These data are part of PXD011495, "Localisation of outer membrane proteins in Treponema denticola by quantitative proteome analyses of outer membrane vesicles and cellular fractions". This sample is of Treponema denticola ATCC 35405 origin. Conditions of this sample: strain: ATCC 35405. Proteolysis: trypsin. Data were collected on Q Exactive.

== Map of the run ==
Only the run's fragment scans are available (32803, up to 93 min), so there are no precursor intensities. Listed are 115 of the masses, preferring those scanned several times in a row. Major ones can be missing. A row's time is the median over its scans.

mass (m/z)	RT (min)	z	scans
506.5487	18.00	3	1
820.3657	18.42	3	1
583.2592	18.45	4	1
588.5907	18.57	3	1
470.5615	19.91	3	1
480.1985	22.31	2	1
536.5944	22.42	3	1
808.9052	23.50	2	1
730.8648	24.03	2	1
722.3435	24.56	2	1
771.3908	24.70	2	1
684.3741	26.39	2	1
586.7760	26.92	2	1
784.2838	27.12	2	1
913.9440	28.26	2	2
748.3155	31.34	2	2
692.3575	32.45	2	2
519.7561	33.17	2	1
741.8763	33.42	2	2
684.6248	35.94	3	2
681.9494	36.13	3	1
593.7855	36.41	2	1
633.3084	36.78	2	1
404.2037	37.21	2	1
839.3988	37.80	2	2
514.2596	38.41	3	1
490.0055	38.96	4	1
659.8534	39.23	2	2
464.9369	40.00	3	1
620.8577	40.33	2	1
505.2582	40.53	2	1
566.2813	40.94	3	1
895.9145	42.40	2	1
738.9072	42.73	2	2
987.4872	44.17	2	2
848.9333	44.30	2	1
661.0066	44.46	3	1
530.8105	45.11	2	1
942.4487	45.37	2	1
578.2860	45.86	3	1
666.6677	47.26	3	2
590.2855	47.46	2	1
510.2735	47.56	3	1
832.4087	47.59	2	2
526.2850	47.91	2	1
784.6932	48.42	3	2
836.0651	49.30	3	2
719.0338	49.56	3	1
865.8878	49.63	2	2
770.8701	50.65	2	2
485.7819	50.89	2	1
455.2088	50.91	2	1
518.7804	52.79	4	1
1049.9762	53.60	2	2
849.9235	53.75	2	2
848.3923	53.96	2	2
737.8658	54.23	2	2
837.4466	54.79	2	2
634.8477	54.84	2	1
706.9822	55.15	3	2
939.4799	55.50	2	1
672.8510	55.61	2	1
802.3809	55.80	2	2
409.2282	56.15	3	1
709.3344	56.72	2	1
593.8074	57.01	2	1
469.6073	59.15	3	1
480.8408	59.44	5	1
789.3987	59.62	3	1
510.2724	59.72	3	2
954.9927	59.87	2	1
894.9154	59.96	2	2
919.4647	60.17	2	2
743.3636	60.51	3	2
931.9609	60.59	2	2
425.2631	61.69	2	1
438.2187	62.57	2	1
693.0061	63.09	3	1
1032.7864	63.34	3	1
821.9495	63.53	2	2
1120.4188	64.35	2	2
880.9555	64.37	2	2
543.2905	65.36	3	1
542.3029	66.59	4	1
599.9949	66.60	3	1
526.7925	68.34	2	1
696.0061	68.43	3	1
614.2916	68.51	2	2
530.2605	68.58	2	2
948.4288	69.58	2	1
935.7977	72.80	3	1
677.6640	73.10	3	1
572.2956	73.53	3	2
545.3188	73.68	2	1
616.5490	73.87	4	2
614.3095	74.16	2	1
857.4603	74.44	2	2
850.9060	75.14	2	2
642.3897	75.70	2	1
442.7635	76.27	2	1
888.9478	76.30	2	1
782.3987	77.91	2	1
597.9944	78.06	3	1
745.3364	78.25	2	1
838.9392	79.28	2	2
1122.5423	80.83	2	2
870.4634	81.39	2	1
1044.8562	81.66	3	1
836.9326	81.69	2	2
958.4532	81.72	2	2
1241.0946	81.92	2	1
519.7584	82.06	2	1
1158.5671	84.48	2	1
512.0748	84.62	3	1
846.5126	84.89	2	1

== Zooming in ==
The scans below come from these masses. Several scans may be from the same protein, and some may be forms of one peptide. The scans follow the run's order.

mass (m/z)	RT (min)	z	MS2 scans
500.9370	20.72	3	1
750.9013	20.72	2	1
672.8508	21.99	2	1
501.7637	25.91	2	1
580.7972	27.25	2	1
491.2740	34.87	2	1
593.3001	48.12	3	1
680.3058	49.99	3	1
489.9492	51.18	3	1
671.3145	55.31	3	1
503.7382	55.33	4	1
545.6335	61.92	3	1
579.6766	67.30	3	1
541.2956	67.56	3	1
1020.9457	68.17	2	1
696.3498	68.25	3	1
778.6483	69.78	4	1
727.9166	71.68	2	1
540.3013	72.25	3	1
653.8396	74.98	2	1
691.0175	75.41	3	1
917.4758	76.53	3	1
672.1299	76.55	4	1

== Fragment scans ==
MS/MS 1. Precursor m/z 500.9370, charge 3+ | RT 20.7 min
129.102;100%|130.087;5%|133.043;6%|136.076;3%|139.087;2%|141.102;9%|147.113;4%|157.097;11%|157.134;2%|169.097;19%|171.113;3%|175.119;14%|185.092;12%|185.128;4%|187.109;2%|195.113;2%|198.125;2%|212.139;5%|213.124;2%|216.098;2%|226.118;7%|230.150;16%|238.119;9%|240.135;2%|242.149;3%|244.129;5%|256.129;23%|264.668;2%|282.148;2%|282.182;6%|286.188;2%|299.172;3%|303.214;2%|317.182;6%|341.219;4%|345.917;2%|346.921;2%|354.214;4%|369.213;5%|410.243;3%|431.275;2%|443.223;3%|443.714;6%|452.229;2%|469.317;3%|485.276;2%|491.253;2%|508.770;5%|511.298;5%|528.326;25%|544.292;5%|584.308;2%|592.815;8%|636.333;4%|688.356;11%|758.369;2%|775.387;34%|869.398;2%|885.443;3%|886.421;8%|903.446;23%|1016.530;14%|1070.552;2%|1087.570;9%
Best hit: TKSPALQSC(cam)PQKR
How sure: 98%
Fragment ions:
  133.04 Imm-C(cam)
  141.10 internal PA-CO
  157.10 internal SP-CO
  157.13 internal AL-CO
  169.10 internal PA
  175.12 y(1)
  185.09 internal SP
  185.13 internal AL
  198.13 internal PQ-CO
  212.14 b(2)-H2O
  213.12 b(2)-NH3
  216.10 internal QS
  226.12 internal PQ
  230.15 b(2)
  238.12 internal SPA-H2O
  242.15 internal LQ
  256.13 internal SPA
  264.67 y(4) 2+
  282.18 internal PAL
  286.19 y(2)-NH3
  299.17 b(3)-H2O
  303.21 y(2)
  317.18 b(3)
  354.21 internal PQK
  369.21 internal SPAL
  410.24 internal PALQ
  431.28 y(3)
  443.22 y(7)-H2O 2+
  443.71 y(7)-NH3 2+
  452.23 y(7) 2+
  485.28 b(5)
  508.77 y(8) 2+
  511.30 y(4)-NH3
  528.33 y(4)
  544.29 y(9) 2+
  584.31 y(10)-NH3 2+
  592.82 y(10) 2+
  636.33 y(11) 2+
  688.36 y(5)
  758.37 y(6)-NH3
  775.39 y(6)
  885.44 y(7)-H2O
  886.42 y(7)-NH3
  903.45 y(7)
  1016.53 y(8)
  1070.55 y(9)-NH3
  1087.57 y(9)

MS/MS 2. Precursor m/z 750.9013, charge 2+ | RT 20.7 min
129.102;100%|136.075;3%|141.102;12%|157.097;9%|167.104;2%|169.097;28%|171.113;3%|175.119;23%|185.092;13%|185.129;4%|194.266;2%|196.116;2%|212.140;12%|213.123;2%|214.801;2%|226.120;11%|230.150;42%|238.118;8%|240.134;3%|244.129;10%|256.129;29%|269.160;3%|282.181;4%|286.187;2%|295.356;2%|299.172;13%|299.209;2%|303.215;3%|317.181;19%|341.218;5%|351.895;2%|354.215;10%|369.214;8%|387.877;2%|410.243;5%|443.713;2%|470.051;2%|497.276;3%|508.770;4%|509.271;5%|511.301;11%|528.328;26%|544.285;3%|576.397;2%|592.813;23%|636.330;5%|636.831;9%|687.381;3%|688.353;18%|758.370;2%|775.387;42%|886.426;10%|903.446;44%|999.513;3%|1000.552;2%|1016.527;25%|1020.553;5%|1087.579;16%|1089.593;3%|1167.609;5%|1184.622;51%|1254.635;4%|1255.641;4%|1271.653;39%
The same neutral mass as scan 1, in a different charge state and at about the same time. Shared peaks include that scan's y(6), y(7), y(8), y(8) 2+, y(9), y(9) 2+, y(10) 2+ and y(11) 2+.
Best hit: TKSPALQSC(cam)PQKR
How sure: 99%
Fragment ions:
  141.10 internal PA-CO
  157.10 internal SP-CO
  169.10 internal PA
  175.12 y(1)
  185.09 internal SP
  185.13 internal AL
  212.14 b(2)-H2O
  213.12 b(2)-NH3
  226.12 internal PQ
  230.15 b(2)
  238.12 internal SPA-H2O
  256.13 internal SPA
  282.18 internal PAL
  286.19 y(2)-NH3
  299.17 b(3)-H2O
  303.22 y(2)
  317.18 b(3)
  354.22 internal PQK
  369.21 internal SPAL
  443.71 y(7)-NH3 2+
  508.77 y(8) 2+
  509.27 y(8) 2+ iso1
  511.30 y(4)-NH3
  528.33 y(4)
  544.29 y(9) 2+
  592.81 y(10) 2+
  636.33 y(11) 2+
  688.35 y(5)
  758.37 y(6)-NH3
  775.39 y(6)
  886.43 y(7)-NH3
  903.45 y(7)
  999.51 y(8)-NH3
  1016.53 y(8)
  1087.58 y(9)
  1184.62 y(10)
  1254.64 y(11)-NH3
  1255.64 y(11)-NH3 iso1
  1271.65 y(11)

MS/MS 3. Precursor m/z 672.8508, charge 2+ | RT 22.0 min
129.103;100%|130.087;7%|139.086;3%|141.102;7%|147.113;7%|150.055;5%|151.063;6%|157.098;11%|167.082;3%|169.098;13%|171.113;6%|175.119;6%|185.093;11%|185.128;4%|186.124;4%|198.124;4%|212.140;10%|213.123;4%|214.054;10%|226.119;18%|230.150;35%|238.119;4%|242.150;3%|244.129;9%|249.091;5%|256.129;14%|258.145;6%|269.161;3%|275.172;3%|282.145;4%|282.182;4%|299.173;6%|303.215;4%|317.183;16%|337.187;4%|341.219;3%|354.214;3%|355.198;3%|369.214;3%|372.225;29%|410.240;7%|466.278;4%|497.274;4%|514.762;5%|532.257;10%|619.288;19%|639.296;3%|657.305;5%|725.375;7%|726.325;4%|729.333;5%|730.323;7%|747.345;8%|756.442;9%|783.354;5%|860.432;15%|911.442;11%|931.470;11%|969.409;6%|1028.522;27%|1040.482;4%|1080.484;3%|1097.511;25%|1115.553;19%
Relative to scan 2, this peptide measures about 156.10 Da lighter. Recurring here: scan 2's b(2) and b(3). Shifted by that mass: that scan's y(2) to 147.11 (y(1) here), y(4) to 372.23 (y(3) here), y(5) to 532.26 (y(4) here), y(6) to 619.29 (y(5) here), y(7) to 747.35 (y(6) here).
Best hit: TKSPALQSC(cam)PQK
How sure: 99%
Fragment ions:
  129.10 y(1)-H2O
  130.09 y(1)-NH3
  141.10 internal PA-CO
  147.11 y(1)
  157.10 internal SP-CO
  167.08 internal SP-H2O
  169.10 internal PA
  185.09 internal SP
  185.13 internal AL
  198.12 internal PQ-CO
  212.14 b(2)-H2O
  213.12 b(2)-NH3
  226.12 internal PQ
  230.15 b(2)
  238.12 internal SPA-H2O
  242.15 internal LQ
  256.13 internal SPA
  258.15 y(2)-NH3
  275.17 y(2)
  282.18 internal PAL
  299.17 b(3)-H2O
  317.18 b(3)
  354.21 y(3)-H2O
  355.20 y(3)-NH3
  369.21 internal SPAL
  372.23 y(3)
  410.24 internal PALQ
  497.27 internal PALQS
  514.76 y(9) 2+
  532.26 y(4)
  619.29 y(5)
  657.31 internal PALQSC(cam)
  729.33 y(6)-H2O
  730.32 y(6)-NH3
  747.35 y(6)
  860.43 y(7)
  931.47 y(8)
  1028.52 y(9)
  1115.55 y(10)
Probable second peptide in the scan: TM(ox)GEGEC(cam)VYRK/2 at m/z 673.30, with b(2) 249.09, y(2) 303.22, y(3) 466.28, y(5) 725.38, y(7) 911.44, y(8) 1040.48, y(9) 1097.51

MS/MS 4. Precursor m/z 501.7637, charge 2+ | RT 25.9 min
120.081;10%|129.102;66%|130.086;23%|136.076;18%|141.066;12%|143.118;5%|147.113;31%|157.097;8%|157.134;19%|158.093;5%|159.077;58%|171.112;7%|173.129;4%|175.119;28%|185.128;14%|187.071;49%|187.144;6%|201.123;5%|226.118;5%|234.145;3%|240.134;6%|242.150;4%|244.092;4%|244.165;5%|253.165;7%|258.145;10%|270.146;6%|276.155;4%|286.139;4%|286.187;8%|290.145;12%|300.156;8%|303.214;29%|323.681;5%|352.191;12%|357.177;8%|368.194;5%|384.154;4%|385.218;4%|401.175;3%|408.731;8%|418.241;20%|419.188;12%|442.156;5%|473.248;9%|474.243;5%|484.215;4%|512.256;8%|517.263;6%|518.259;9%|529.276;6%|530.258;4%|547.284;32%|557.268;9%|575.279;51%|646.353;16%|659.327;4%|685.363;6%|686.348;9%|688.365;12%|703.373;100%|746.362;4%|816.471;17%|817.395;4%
Best hit: DALGVEDRK
How sure: 99%
Fragment ions:
  129.10 y(1)-H2O
  130.09 y(1)-NH3
  143.12 internal LG-CO
  147.11 y(1)
  157.10 internal GV
  157.13 internal AL-CO
  159.08 a(2)
  171.11 internal LG
  185.13 internal AL
  187.07 b(2)
  242.15 internal ALG
  286.14 internal GVE
  286.19 y(2)-NH3
  300.16 b(3)
  303.21 y(2)
  323.68 y(5) 2+
  352.19 y(6) 2+
  357.18 b(4)
  408.73 y(7) 2+
  418.24 y(3)
  529.28 y(4)-H2O
  530.26 y(4)-NH3
  547.28 y(4)
  646.35 y(5)
  685.36 y(6)-H2O
  686.35 y(6)-NH3
  703.37 y(6)

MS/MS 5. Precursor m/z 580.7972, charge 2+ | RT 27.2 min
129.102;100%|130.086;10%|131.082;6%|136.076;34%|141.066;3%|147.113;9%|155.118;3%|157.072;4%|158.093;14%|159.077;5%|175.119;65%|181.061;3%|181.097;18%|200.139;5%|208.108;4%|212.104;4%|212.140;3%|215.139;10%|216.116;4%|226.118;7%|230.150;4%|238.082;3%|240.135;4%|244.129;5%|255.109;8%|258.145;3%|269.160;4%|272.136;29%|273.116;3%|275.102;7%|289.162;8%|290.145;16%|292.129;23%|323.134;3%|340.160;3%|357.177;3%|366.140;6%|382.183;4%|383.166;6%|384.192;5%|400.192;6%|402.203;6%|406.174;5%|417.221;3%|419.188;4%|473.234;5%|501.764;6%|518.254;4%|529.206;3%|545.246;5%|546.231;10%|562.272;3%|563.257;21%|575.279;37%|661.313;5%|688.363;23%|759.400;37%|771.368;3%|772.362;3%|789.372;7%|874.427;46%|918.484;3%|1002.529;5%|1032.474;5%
Best hit: GTKDALGVEDR
How sure: 99%
Fragment ions:
  131.08 a(2)
  141.07 b(2)-H2O
  158.09 y(1)-NH3
  159.08 b(2)
  175.12 y(1)
  212.14 internal TK-H2O
  230.15 internal TK
  244.13 internal KD
  269.16 b(3)-H2O
  272.14 y(2)-H2O
  273.12 y(2)-NH3
  290.15 y(2)
  357.18 internal DALG
  384.19 b(4)-H2O
  419.19 y(3)
  473.23 b(5)
  501.76 y(9) 2+
  518.25 y(4)
  575.28 y(5)
  688.36 y(6)
  759.40 y(7)
  874.43 y(8)
  1002.53 y(9)

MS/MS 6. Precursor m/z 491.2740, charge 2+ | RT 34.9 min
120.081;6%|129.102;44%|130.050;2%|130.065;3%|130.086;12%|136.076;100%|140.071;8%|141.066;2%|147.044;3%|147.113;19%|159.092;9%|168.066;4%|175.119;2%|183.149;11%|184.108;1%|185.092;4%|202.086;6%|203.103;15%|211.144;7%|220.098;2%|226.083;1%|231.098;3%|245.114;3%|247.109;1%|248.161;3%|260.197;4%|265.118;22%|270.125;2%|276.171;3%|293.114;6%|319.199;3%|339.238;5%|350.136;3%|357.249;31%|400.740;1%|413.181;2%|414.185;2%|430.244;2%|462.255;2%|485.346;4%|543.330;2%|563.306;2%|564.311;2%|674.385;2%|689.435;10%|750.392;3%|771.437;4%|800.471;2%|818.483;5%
Best hit: YEGFKPIK
How sure: 99%
Fragment ions:
  120.08 Imm-F
  129.10 y(1)-H2O
  130.09 y(1)-NH3
  136.08 Imm-Y
  147.11 y(1)
  183.15 internal PI-CO
  211.14 internal PI
  260.20 y(2)
  265.12 a(2)
  276.17 internal FK
  293.11 b(2)
  339.24 y(3)-H2O
  350.14 b(3)
  357.25 y(3)
  400.74 y(7)-H2O 2+
  430.24 internal GFKP
  485.35 y(4)
  689.44 y(6)
  800.47 y(7)-H2O
  818.48 y(7)

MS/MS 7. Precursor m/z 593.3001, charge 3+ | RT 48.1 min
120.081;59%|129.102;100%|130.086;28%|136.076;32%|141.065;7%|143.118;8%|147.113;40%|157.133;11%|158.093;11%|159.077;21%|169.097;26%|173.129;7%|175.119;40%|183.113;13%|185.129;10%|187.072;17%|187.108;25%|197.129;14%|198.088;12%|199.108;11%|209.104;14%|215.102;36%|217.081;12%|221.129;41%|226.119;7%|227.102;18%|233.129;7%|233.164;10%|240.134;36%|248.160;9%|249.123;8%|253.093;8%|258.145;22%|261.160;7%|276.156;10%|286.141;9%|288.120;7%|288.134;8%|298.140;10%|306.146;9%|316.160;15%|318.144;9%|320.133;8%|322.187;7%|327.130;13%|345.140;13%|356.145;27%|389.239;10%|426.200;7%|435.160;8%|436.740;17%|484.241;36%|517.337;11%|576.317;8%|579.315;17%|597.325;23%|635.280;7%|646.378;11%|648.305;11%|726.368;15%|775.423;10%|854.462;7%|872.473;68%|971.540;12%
Best hit: VDTFGTGEVPEEKIEK
How sure: 99%
Fragment ions:
  120.08 Imm-F
  129.10 y(1)-H2O
  130.09 y(1)-NH3
  147.11 y(1)
  187.11 a(2)
  215.10 b(2)
  258.15 y(2)-H2O
  276.16 y(2)
  286.14 internal GEV
  288.12 internal TGE
  288.13 internal TFG-H2O
  298.14 b(3)-H2O
  306.15 internal TFG
  345.14 internal GTGE
  356.15 internal PEE
  389.24 y(3)
  436.74 y(7) 2+
  484.24 internal PEEK
  517.34 y(4)
  579.32 y(10) 2+
  597.33 internal PEEKI
  646.38 y(5)
  726.37 internal PEEKIE
  775.42 y(6)
  854.46 y(7)-H2O
  872.47 y(7)
  971.54 y(8)

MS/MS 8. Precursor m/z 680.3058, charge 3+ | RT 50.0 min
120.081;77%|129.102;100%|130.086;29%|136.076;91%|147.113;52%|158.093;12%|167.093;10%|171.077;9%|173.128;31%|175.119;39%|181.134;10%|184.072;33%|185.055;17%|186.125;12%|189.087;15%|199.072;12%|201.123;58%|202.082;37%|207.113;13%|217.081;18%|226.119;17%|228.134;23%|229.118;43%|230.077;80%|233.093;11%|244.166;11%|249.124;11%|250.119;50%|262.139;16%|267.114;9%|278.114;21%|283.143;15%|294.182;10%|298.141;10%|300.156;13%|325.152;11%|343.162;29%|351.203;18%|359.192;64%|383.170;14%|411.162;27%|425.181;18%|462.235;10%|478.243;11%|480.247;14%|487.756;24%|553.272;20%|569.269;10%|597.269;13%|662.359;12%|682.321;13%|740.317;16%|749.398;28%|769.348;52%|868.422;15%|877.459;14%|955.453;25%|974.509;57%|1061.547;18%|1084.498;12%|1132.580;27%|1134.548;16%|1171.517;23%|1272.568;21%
Best hit: NDINYFTSESVSEGHPDK
How sure: 99%
Fragment ions:
  120.08 Imm-F
  129.10 y(1)-H2O
  130.09 y(1)-NH3
  136.08 Imm-Y
  147.11 y(1)
  171.08 internal TS-H2O
  189.09 internal TS
  199.07 internal SE-H2O
  201.12 internal DI-CO
  202.08 a(2)
  217.08 internal SE
  228.13 internal IN
  229.12 internal DI
  230.08 b(2)
  249.12 internal FT
  250.12 internal NY-CO
  262.14 y(2)
  278.11 internal NY
  325.15 b(3)-H2O
  343.16 b(3)
  359.19 y(3)
  411.16 internal SEGH
  425.18 internal NYF
  478.24 y(4)-H2O
  553.27 y(5)
  682.32 y(6)
  769.35 y(7)
  868.42 y(8)
  955.45 y(9)
  1084.50 y(10)
  1171.52 y(11)
  1272.57 y(12)

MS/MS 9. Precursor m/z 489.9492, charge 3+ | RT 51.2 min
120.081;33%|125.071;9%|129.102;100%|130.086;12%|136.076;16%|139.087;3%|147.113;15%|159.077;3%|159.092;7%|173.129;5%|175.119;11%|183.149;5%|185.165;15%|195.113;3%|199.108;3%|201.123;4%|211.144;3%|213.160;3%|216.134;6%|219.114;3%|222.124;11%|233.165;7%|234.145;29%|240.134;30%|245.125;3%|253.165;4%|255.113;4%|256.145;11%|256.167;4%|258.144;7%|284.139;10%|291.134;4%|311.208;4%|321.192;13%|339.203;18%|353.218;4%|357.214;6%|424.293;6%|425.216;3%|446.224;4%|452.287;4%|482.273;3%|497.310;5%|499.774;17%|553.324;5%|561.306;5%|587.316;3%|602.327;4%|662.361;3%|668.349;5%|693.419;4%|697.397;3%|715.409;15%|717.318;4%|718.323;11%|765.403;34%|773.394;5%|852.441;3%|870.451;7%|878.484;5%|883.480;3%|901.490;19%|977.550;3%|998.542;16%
Best hit: EKVIPWLRPDSK
How sure: 99%
Fragment ions:
  129.10 y(1)-H2O
  130.09 y(1)-NH3
  147.11 y(1)
  159.09 Imm-W
  216.13 y(2)-H2O
  234.15 y(2)
  240.13 b(2)-H2O
  258.14 b(2)
  339.20 b(3)-H2O
  357.21 b(3)
  446.22 y(4)
  452.29 b(4)-H2O
  482.27 internal LRPD
  499.77 y(8) 2+
  553.32 internal PWLR
  602.33 y(5)
  697.40 y(6)-H2O
  715.41 y(6)
  765.40 internal PWLRPD
  883.48 y(7)-H2O
  901.49 y(7)
  998.54 y(8)

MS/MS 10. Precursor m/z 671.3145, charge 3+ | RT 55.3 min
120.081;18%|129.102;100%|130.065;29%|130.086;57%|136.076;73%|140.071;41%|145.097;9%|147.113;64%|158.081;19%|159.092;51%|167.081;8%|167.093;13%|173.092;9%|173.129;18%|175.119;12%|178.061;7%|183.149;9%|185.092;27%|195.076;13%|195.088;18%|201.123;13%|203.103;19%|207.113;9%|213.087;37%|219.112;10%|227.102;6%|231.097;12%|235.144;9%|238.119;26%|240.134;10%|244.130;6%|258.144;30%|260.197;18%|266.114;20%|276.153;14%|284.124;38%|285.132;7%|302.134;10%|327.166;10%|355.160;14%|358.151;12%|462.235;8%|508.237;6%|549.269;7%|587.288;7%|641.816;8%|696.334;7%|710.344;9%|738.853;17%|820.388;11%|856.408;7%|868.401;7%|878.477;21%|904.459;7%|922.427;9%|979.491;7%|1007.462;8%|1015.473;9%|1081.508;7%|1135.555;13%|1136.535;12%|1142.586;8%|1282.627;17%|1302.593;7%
Best hit: ETAAYGHFGRPEFSWEK
How sure: 99%
Fragment ions:
  120.08 Imm-F
  129.10 y(1)-H2O
  130.09 y(1)-NH3
  136.08 Imm-Y
  145.10 internal TA-CO
  147.11 y(1)
  159.09 Imm-W
  167.09 internal GH-CO
  173.09 internal TA
  195.09 internal GH
  203.10 a(2)
  213.09 b(2)-H2O
  227.10 internal PE
  231.10 b(2)
  244.13 internal TAA
  258.14 y(2)-H2O
  276.15 y(2)
  284.12 b(3)-H2O
  302.13 b(3)
  355.16 b(4)-H2O
  358.15 internal YGH
  462.24 y(3)
  549.27 y(4)
  641.82 y(10) 2+
  696.33 y(5)
  710.34 y(11) 2+
  738.85 y(12) 2+
  820.39 y(13) 2+
  922.43 y(7)
  1135.56 y(9)
  1282.63 y(10)

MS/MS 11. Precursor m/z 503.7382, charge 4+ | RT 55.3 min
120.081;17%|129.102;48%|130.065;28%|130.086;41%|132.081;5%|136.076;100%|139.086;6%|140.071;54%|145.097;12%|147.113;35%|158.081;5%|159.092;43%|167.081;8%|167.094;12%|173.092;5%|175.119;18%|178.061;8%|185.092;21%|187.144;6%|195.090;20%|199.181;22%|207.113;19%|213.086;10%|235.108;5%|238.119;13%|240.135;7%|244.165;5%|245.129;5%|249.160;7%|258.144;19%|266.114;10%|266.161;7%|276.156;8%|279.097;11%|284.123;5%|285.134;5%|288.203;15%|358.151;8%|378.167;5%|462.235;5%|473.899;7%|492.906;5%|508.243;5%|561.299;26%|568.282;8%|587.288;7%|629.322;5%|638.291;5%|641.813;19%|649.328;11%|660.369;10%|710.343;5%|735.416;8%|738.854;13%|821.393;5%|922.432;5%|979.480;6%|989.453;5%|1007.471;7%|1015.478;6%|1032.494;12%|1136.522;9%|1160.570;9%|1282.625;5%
Same neutral mass as scan 10, in a different charge state and at about the same time. Recurring here: scan 10's y(1), y(2), y(3), y(7), y(10), y(10) 2+, y(11) 2+ and y(12) 2+.
Best hit: ETAAYGHFGRPEFSWEK
How sure: 99%
Fragment ions:
  120.08 Imm-F
  129.10 y(1)-H2O
  130.09 y(1)-NH3
  136.08 Imm-Y
  147.11 y(1)
  159.09 Imm-W
  213.09 b(2)-H2O
  258.14 y(2)-H2O
  276.16 y(2)
  284.12 b(3)-H2O
  358.15 internal YGH
  462.24 y(3)
  473.90 y(11) 3+
  492.91 y(12) 3+
  568.28 y(9) 2+
  641.81 y(10) 2+
  710.34 y(11) 2+
  738.85 y(12) 2+
  922.43 y(7)
  1282.63 y(10)

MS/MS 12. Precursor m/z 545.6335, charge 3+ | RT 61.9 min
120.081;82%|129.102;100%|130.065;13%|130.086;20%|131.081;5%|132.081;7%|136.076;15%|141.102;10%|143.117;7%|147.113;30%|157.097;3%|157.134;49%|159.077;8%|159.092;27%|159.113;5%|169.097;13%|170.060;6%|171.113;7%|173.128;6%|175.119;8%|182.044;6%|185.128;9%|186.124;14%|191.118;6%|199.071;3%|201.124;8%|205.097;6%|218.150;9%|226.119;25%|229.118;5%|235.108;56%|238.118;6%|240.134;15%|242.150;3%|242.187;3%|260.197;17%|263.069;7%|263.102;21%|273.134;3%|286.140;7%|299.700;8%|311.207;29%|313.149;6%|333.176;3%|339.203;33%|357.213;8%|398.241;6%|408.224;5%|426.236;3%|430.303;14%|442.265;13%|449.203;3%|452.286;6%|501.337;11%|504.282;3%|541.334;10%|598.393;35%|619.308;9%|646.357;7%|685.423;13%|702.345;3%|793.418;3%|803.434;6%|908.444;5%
Best hit: AIKEVFDM(ox)SPAGIIK
How sure: 99%
Fragment ions:
  120.08 Imm-F
  129.10 y(1)-H2O
  130.09 y(1)-NH3
  147.11 y(1)
  157.13 a(2)
  185.13 b(2)
  226.12 internal PAG
  242.15 internal AGI
  242.19 y(2)-H2O
  260.20 y(2)
  299.70 y(6) 2+
  313.15 internal SPAG
  339.20 internal PAGI
  357.21 internal KEV
  408.22 y(8)-NH3 2+
  430.30 y(4)
  442.27 b(4)
  452.29 internal PAGII
  501.34 y(5)
  504.28 internal KEVF
  541.33 b(5)
  598.39 y(6)
  685.42 y(7)
  803.43 b(7)

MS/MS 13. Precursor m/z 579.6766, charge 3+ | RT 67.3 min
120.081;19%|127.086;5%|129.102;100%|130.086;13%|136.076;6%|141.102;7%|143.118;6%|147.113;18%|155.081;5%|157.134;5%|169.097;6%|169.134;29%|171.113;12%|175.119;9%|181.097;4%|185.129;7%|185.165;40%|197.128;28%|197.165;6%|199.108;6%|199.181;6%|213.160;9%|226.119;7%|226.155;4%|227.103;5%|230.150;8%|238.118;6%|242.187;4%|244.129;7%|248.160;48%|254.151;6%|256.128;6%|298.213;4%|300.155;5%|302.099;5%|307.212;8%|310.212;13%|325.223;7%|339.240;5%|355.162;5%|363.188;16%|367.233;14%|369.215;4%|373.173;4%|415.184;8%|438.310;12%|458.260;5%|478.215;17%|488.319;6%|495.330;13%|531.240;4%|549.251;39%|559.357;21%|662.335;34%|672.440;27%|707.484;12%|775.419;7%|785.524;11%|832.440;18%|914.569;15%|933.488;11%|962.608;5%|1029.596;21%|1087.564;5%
Best hit: VIKPVLGPTGLLADDTK
How sure: 99%
Fragment ions:
  129.10 y(1)-H2O
  130.09 y(1)-NH3
  147.11 y(1)
  185.17 a(2)
  213.16 b(2)
  230.15 y(2)-H2O
  238.12 internal GPT-H2O
  248.16 y(2)
  256.13 internal GPT
  298.21 internal LLA
  300.16 internal LAD
  302.10 internal ADD
  310.21 internal PVL
  325.22 internal KPV
  339.24 internal IKP
  363.19 y(3)
  367.23 internal PVLG
  369.22 internal LGPT
  415.18 internal LADD
  438.31 b(4)
  478.22 y(4)
  531.24 y(5)-H2O
  549.25 y(5)
  662.34 y(6)
  707.48 b(7)
  775.42 y(7)
  832.44 y(8)
  933.49 y(9)
  962.61 b(10)
  1087.56 y(11)

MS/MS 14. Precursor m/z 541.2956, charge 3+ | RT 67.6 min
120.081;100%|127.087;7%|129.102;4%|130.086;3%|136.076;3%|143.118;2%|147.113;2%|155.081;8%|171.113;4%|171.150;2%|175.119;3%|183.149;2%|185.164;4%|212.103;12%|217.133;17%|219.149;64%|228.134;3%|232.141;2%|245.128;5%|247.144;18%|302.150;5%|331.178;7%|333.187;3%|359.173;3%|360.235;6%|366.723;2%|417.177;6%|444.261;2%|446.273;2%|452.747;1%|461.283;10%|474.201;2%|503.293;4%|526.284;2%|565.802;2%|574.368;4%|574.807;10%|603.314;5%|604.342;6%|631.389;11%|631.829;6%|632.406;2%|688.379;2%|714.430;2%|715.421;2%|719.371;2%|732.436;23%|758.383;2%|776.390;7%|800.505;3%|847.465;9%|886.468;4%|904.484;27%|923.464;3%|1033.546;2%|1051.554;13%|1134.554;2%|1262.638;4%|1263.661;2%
Best hit: FVIGGPFGDTGLTGRK
How sure: 99%
Fragment ions:
  120.08 Imm-F
  127.09 internal GP-CO
  129.10 y(1)-H2O
  130.09 y(1)-NH3
  143.12 internal IG-CO
  147.11 y(1)
  155.08 internal GP
  171.11 internal IG
  212.10 internal GGP
  217.13 internal PF-CO
  219.15 a(2)
  228.13 internal IGG
  245.13 internal PF
  247.14 b(2)
  302.15 internal GPF
  359.17 internal GGPF
  366.72 y(7) 2+
  417.18 internal PFGD
  444.26 y(4)-NH3
  452.75 y(9) 2+
  461.28 y(4)
  526.28 y(10) 2+
  565.80 y(11)-H2O 2+
  574.37 y(5)
  574.81 y(11) 2+
  603.31 y(12) 2+
  631.39 y(6)
  631.83 y(13) 2+
  714.43 y(7)-H2O
  732.44 y(7)
  847.47 y(8)
  886.47 y(9)-H2O
  904.48 y(9)
  1033.55 y(10)-H2O
  1051.55 y(10)
  1262.64 b(13)

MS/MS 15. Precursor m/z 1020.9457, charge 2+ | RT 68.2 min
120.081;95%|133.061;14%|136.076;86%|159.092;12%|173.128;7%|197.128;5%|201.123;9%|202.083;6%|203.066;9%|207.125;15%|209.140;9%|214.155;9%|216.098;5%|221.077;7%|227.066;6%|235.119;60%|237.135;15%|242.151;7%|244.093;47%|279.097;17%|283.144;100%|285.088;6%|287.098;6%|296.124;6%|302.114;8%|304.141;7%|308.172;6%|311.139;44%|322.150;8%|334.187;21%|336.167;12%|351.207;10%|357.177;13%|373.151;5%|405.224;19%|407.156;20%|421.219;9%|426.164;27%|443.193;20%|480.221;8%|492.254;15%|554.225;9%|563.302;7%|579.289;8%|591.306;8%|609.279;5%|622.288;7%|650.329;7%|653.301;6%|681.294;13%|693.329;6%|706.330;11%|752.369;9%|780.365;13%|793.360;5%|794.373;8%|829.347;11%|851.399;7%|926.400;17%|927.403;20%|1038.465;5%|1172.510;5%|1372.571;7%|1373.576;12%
Best hit: N(deam)DINYFTSESVSEGHPDK selected as M+1
How sure: 30%
Other candidates: NDIN(deam)YFTSESVSEGHPDK selected as M+1 (25%)
Fragment ions for the leading candidate:
  120.08 Imm-F
  136.08 Imm-Y
  203.07 a(2)
  851.40 y(8)-NH3

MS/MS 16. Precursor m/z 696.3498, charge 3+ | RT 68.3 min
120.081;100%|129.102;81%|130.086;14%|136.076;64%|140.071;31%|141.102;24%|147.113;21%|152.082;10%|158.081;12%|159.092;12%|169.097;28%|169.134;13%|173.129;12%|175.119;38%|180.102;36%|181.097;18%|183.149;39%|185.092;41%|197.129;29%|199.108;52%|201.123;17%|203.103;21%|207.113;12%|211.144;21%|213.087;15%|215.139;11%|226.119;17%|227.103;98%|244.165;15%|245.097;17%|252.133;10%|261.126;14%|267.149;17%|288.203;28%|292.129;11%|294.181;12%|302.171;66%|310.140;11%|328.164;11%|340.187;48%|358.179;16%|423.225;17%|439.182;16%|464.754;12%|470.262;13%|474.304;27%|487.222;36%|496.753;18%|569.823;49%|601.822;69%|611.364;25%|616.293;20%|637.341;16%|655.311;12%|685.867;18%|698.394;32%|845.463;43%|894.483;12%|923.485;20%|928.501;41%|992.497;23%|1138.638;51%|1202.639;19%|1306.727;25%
Best hit: ETPELM(ox)PAPIM(ox)FSHSVLR
How sure: 99%
Fragment ions:
  120.08 Imm-F
  175.12 y(1)
  203.10 a(2)
  213.09 b(2)-H2O
  288.20 y(2)
  310.14 b(3)-H2O
  340.19 internal PEL
  358.18 internal LM(ox)P
  439.18 b(4)-H2O
  464.75 y(8)-CH4SO 2+
  474.30 y(4)
  487.22 internal PELM(ox)
  496.75 y(8) 2+
  569.82 y(10)-CH4SO 2+
  601.82 y(10) 2+
  611.36 y(5)
  637.34 y(11) 2+
  655.31 internal PELM(ox)PA
  685.87 y(12) 2+
  698.39 y(6)
  845.46 y(7)
  928.50 y(8)-CH4SO
  992.50 y(8)
  1138.64 y(10)-CH4SO
  1202.64 y(10)
  1306.73 y(12)-CH4SO

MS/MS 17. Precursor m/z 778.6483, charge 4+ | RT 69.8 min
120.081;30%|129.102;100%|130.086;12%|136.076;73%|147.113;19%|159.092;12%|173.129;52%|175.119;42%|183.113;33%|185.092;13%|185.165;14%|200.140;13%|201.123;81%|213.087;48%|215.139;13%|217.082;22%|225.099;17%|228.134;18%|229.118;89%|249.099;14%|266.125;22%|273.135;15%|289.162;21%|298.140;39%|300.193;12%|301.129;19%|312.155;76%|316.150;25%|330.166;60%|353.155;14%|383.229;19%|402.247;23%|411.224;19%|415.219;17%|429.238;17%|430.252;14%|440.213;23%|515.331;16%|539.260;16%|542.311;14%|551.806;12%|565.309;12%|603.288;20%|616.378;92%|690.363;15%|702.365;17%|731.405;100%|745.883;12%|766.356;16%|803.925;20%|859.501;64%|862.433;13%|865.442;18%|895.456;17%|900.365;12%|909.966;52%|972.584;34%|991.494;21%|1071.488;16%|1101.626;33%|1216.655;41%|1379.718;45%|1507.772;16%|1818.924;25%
Best hit: IDTVVLSHQHYPDVQYDELKDTLINR
How sure: 99%
Fragment ions:
  136.08 Imm-Y
  175.12 y(1)
  185.09 internal PD-CO
  200.14 internal VQ-CO
  201.12 a(2)
  213.09 internal PD
  215.14 internal TL
  217.08 internal DT
  225.10 internal SH
  228.13 internal VQ
  229.12 b(2)
  266.13 internal HQ
  273.14 internal HY-CO
  289.16 y(2)
  298.14 internal DTV-H2O
  300.19 internal TVV
  301.13 internal HY
  312.16 b(3)-H2O
  316.15 internal DTV
  330.17 b(3)
  353.16 internal SHQ
  402.25 y(3)
  411.22 b(4)-H2O
  415.22 internal DTVV
  429.24 b(4)
  430.25 y(7) 2+
  440.21 internal PDVQ
  515.33 y(4)
  542.31 y(9)-H2O 2+
  616.38 y(5)
  690.36 y(11) 2+
  731.41 y(6)
  745.88 y(12)-NH3 2+
  803.93 y(13) 2+
  859.50 y(7)
  909.97 y(15) 2+
  972.58 y(8)
  991.49 y(16) 2+
  1101.63 y(9)
  1216.66 y(10)
  1379.72 y(11)
  1507.77 y(12)
  1818.92 y(15)

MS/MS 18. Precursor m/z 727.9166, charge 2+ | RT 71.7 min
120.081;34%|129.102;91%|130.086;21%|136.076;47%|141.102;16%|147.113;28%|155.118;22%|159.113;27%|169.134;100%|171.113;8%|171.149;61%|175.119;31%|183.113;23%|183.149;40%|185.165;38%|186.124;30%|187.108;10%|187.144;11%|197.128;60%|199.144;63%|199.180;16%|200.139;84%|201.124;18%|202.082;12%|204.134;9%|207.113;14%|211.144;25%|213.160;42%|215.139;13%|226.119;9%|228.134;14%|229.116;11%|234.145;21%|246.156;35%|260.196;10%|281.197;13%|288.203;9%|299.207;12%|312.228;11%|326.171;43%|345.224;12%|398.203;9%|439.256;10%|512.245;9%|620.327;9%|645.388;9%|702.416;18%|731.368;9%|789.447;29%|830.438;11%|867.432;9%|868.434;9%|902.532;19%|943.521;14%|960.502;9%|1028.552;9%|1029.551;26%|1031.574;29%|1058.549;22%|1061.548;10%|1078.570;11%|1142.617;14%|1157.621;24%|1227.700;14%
Best hit: NIPVELSGANSLIK
How sure: 99%
Fragment ions:
  129.10 y(1)-H2O
  130.09 y(1)-NH3
  147.11 y(1)
  200.14 a(2)
  228.13 b(2)
  260.20 y(2)
  645.39 y(6)
  702.42 y(7)
  789.45 y(8)
  902.53 y(9)
  1031.57 y(10)
  1227.70 y(12)
Probable second peptide in the scan: GKIVDLVQELDAR/2 at m/z 728.41, with y(1) 175.12, b(2) 186.12, y(2) 246.16, b(3) 299.21, y(6) 731.37, y(7) 830.44, y(8) 943.52, y(9) 1058.55, y(10) 1157.62

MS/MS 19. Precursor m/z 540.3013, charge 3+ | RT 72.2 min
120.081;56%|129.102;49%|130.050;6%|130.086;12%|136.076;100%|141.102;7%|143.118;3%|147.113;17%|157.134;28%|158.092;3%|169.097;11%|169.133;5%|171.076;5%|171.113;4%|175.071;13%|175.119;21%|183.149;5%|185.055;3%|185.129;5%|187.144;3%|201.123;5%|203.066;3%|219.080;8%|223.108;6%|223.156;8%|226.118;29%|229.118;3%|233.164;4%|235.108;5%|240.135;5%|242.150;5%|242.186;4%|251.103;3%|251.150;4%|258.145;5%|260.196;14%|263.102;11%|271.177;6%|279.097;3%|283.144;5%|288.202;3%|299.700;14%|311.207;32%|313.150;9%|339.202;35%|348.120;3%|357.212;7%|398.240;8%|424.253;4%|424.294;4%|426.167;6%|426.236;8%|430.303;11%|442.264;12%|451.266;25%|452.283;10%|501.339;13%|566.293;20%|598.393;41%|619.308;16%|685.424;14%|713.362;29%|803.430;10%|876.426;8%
Against scan 12, this peptide measures about 16.00 Da lighter. Shared peaks include that scan's b(7), y(1), y(2), y(4), y(5), y(6), y(6) 2+ and y(7).
Best hit: AIKEVFDMSPAGIIK
How sure: 99%
Fragment ions:
  120.08 Imm-F
  129.10 y(1)-H2O
  130.09 y(1)-NH3
  147.11 y(1)
  157.13 a(2)
  185.13 b(2)
  187.14 y(3) 2+
  226.12 internal PAG
  242.15 internal AGI
  242.19 y(2)-H2O
  260.20 y(2)
  299.70 y(6) 2+
  313.15 internal SPAG
  339.20 internal PAGI
  357.21 internal KEV
  424.25 b(4)-H2O
  430.30 y(4)
  442.26 b(4)
  452.28 internal PAGII
  501.34 y(5)
  598.39 y(6)
  685.42 y(7)
  803.43 b(7)
Probable second peptide in the scan: DSYFDYLR/2 at m/z 539.75, with y(1) 175.12, b(2) 203.07, y(2) 288.20, y(3) 451.27, y(4) 566.29, y(5) 713.36, y(6) 876.43

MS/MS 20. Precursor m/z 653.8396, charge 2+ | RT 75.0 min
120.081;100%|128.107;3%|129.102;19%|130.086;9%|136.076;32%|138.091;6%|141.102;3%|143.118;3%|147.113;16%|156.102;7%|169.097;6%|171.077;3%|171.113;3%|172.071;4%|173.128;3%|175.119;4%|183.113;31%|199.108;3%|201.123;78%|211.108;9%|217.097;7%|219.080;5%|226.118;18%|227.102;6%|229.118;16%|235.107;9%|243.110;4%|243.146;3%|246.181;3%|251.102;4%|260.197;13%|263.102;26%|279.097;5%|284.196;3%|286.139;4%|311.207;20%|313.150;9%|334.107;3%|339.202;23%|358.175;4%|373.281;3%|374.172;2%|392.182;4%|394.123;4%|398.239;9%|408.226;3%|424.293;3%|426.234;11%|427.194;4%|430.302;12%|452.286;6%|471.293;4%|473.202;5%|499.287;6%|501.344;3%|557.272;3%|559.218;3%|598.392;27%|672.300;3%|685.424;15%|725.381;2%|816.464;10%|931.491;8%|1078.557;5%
Compared with scan 19, this peptide measures about 312.22 Da lighter. The peaks in common include scan 19's y(1), y(2), y(4), y(5), y(6) and y(7).
Best hit: EVFDMSPAGIIK
How sure: 99%
Fragment ions:
  120.08 Imm-F
  129.10 y(1)-H2O
  130.09 y(1)-NH3
  141.10 internal PA-CO
  143.12 internal GI-CO
  147.11 y(1)
  169.10 internal PA
  171.11 internal GI
  201.12 a(2)
  211.11 b(2)-H2O
  219.08 internal MS
  226.12 internal PAG
  229.12 b(2)
  235.11 internal FD-CO
  260.20 y(2)
  263.10 internal FD
  284.20 internal GII
  313.15 internal SPAG
  334.11 internal DMS
  339.20 internal PAGI
  358.18 b(3)-H2O
  373.28 y(3)
  430.30 y(4)
  452.29 internal PAGII
  473.20 b(4)-H2O
  501.34 y(5)
  598.39 y(6)
  685.42 y(7)
  816.46 y(8)
  931.49 y(9)
  1078.56 y(10)

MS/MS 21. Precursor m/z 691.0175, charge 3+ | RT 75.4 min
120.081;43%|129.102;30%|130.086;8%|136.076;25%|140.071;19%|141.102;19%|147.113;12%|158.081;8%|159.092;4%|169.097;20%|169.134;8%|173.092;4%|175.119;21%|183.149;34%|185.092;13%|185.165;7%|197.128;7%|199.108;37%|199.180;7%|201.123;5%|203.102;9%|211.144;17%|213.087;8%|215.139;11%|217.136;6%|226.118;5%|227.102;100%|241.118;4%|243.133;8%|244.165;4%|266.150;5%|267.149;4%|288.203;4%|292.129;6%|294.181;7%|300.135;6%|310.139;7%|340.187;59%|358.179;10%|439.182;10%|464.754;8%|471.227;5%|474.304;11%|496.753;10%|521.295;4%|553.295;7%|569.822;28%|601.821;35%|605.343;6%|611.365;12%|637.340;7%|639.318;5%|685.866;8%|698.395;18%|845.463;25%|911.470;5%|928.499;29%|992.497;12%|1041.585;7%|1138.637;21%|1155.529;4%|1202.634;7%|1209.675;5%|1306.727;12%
Against scan 16, the neutral mass is about 16.00 Da lighter. Recurring here: that scan's y(6), y(7), y(8), y(8) 2+, y(10), y(10) 2+, y(11) 2+ and y(12) 2+.
Best hit: ETPELMPAPIM(ox)FSHSVLR
How sure: 99%
Fragment ions:
  120.08 Imm-F
  175.12 y(1)
  203.10 a(2)
  213.09 b(2)-H2O
  266.15 internal PAP
  288.20 y(2)
  300.14 internal MPA
  310.14 b(3)-H2O
  340.19 internal PEL
  358.18 internal PIM(ox)
  439.18 b(4)-H2O
  464.75 y(8)-CH4SO 2+
  471.23 internal PELM
  474.30 y(4)
  496.75 y(8) 2+
  521.30 y(9)-CH4SO 2+
  553.30 y(9) 2+
  569.82 y(10)-CH4SO 2+
  601.82 y(10) 2+
  605.34 y(11)-CH4SO 2+
  611.37 y(5)
  637.34 y(11) 2+
  639.32 internal PELMPA
  685.87 y(12) 2+
  698.40 y(6)
  845.46 y(7)
  928.50 y(8)-CH4SO
  992.50 y(8)
  1041.59 y(9)-CH4SO
  1138.64 y(10)-CH4SO
  1202.63 y(10)
  1209.68 y(11)-CH4SO
  1306.73 y(12)-CH4SO

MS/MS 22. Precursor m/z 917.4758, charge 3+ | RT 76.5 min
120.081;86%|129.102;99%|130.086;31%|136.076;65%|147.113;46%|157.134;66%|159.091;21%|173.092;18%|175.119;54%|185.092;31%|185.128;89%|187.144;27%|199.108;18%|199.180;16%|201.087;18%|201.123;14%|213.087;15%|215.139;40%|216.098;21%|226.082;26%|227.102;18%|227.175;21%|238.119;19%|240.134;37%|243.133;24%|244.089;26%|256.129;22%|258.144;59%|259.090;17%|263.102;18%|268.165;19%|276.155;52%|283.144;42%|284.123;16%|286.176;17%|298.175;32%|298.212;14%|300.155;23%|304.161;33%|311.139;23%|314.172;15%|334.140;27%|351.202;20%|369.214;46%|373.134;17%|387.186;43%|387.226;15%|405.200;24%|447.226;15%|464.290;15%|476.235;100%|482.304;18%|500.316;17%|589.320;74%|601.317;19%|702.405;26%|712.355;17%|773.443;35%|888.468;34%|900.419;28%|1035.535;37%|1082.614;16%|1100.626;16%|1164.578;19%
Best hit: unassigned

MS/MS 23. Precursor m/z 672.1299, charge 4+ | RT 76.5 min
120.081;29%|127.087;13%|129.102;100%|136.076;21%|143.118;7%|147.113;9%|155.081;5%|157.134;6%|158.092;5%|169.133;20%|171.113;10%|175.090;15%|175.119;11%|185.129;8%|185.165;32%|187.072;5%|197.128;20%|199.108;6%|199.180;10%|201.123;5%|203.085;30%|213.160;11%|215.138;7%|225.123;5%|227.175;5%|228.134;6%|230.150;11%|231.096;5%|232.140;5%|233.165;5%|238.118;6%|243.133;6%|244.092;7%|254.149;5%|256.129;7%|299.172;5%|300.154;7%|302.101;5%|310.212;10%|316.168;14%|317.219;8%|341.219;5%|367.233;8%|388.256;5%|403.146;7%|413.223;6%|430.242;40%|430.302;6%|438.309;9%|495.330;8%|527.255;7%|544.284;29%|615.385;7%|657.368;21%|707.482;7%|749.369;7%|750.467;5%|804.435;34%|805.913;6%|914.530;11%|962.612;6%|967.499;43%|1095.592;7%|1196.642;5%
Compared with scan 13, the neutral mass is about 948.48 Da heavier. The peaks in common include scan 13's b(2), b(4), b(7) and b(10). Shifted by that mass: that scan's y(1) to 1095.59 (y(9) here), y(2) to 1196.64 (y(10) here).
Best hit: VIKPVLGPTGLLADDTKYFINPTGR
How sure: 99%
Fragment ions:
  120.08 Imm-F
  127.09 internal GP-CO
  136.08 Imm-Y
  143.12 internal LG-CO
  155.08 internal GP
  157.13 internal LA-CO
  158.09 y(1)-NH3
  169.13 internal PV-CO
  171.11 internal LG
  175.12 y(1)
  185.13 internal LA
  185.17 a(2)
  187.07 internal AD
  197.13 internal PV
  199.11 internal PT
  199.18 internal LL-CO
  213.16 b(2)
  227.18 internal LL
  228.13 internal IN
  230.15 internal TK
  232.14 y(2)
  238.12 internal GPT-H2O
  256.13 internal GPT
  300.15 internal LAD
  302.10 internal ADD
  310.21 internal PVL
  317.22 b(6)-NH3 2+
  367.23 internal PVLG
  403.15 internal ADDT
  430.24 y(4)
  438.31 b(4)
  527.26 y(5)-NH3
  544.28 y(5)
  657.37 y(6)
  707.48 b(7)
  749.37 y(13) 2+
  804.44 y(7)
  805.91 y(14) 2+
  962.61 b(10)
  967.50 y(8)
  1095.59 y(9)
  1196.64 y(10)

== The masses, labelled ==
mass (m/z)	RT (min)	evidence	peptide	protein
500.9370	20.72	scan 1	TKSPALQSC(cam)PQKR	rpsL
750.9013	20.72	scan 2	TKSPALQSC(cam)PQKR	rpsL
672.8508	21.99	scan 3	TKSPALQSC(cam)PQK	rpsL
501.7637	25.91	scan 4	DALGVEDRK	rpsL
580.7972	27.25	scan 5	GTKDALGVEDR	rpsL
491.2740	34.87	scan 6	YEGFKPIK	metK
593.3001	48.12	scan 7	VDTFGTGEVPEEKIEK	metK
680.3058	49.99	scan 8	NDINYFTSESVSEGHPDK	metK
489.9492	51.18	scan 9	EKVIPWLRPDSK	metK
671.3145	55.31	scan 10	ETAAYGHFGRPEFSWEK	metK
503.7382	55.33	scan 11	ETAAYGHFGRPEFSWEK	metK
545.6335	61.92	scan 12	AIKEVFDM(ox)SPAGIIK	metK
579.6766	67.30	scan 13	VIKPVLGPTGLLADDTK	metK
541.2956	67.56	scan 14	FVIGGPFGDTGLTGRK	metK
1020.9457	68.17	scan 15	N(deam)DINYFTSESVSEGHPDK selected as M+1 (only a guess)	metK, if the peptide is right
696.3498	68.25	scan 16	ETPELM(ox)PAPIM(ox)FSHSVLR	metK
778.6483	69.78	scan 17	IDTVVLSHQHYPDVQYDELKDTLINR	metK
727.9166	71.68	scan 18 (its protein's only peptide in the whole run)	NIPVELSGANSLIK	Outer membrane efflux protein (Q73PS5) (rests on one peptide)
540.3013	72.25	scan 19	AIKEVFDMSPAGIIK	metK
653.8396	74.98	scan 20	EVFDMSPAGIIK	metK
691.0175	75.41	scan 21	ETPELMPAPIM(ox)FSHSVLR	metK
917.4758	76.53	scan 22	unknown	-
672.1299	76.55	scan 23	VIKPVLGPTGLLADDTKYFINPTGR	metK

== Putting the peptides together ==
- Scans 1, 2, 3, 4 and 5: 4 peptides of Small ribosomal subunit protein uS12 (rpsL, Q73NV5). These scans cover residues 19-31 and 100-111 of its 124 residues.
- Scans 6, 7, 8, 9, 10, 11, 12, 13, 14, 16, 17, 19, 20, 21 and 23: 12 peptides of S-adenosylmethionine synthase (metK, Q73JR4). These scans cover residues 3-20, 136-153, 161-172, 179-253, 320-350 and 361-377 of its 389 residues. Scan 15 may belong here too.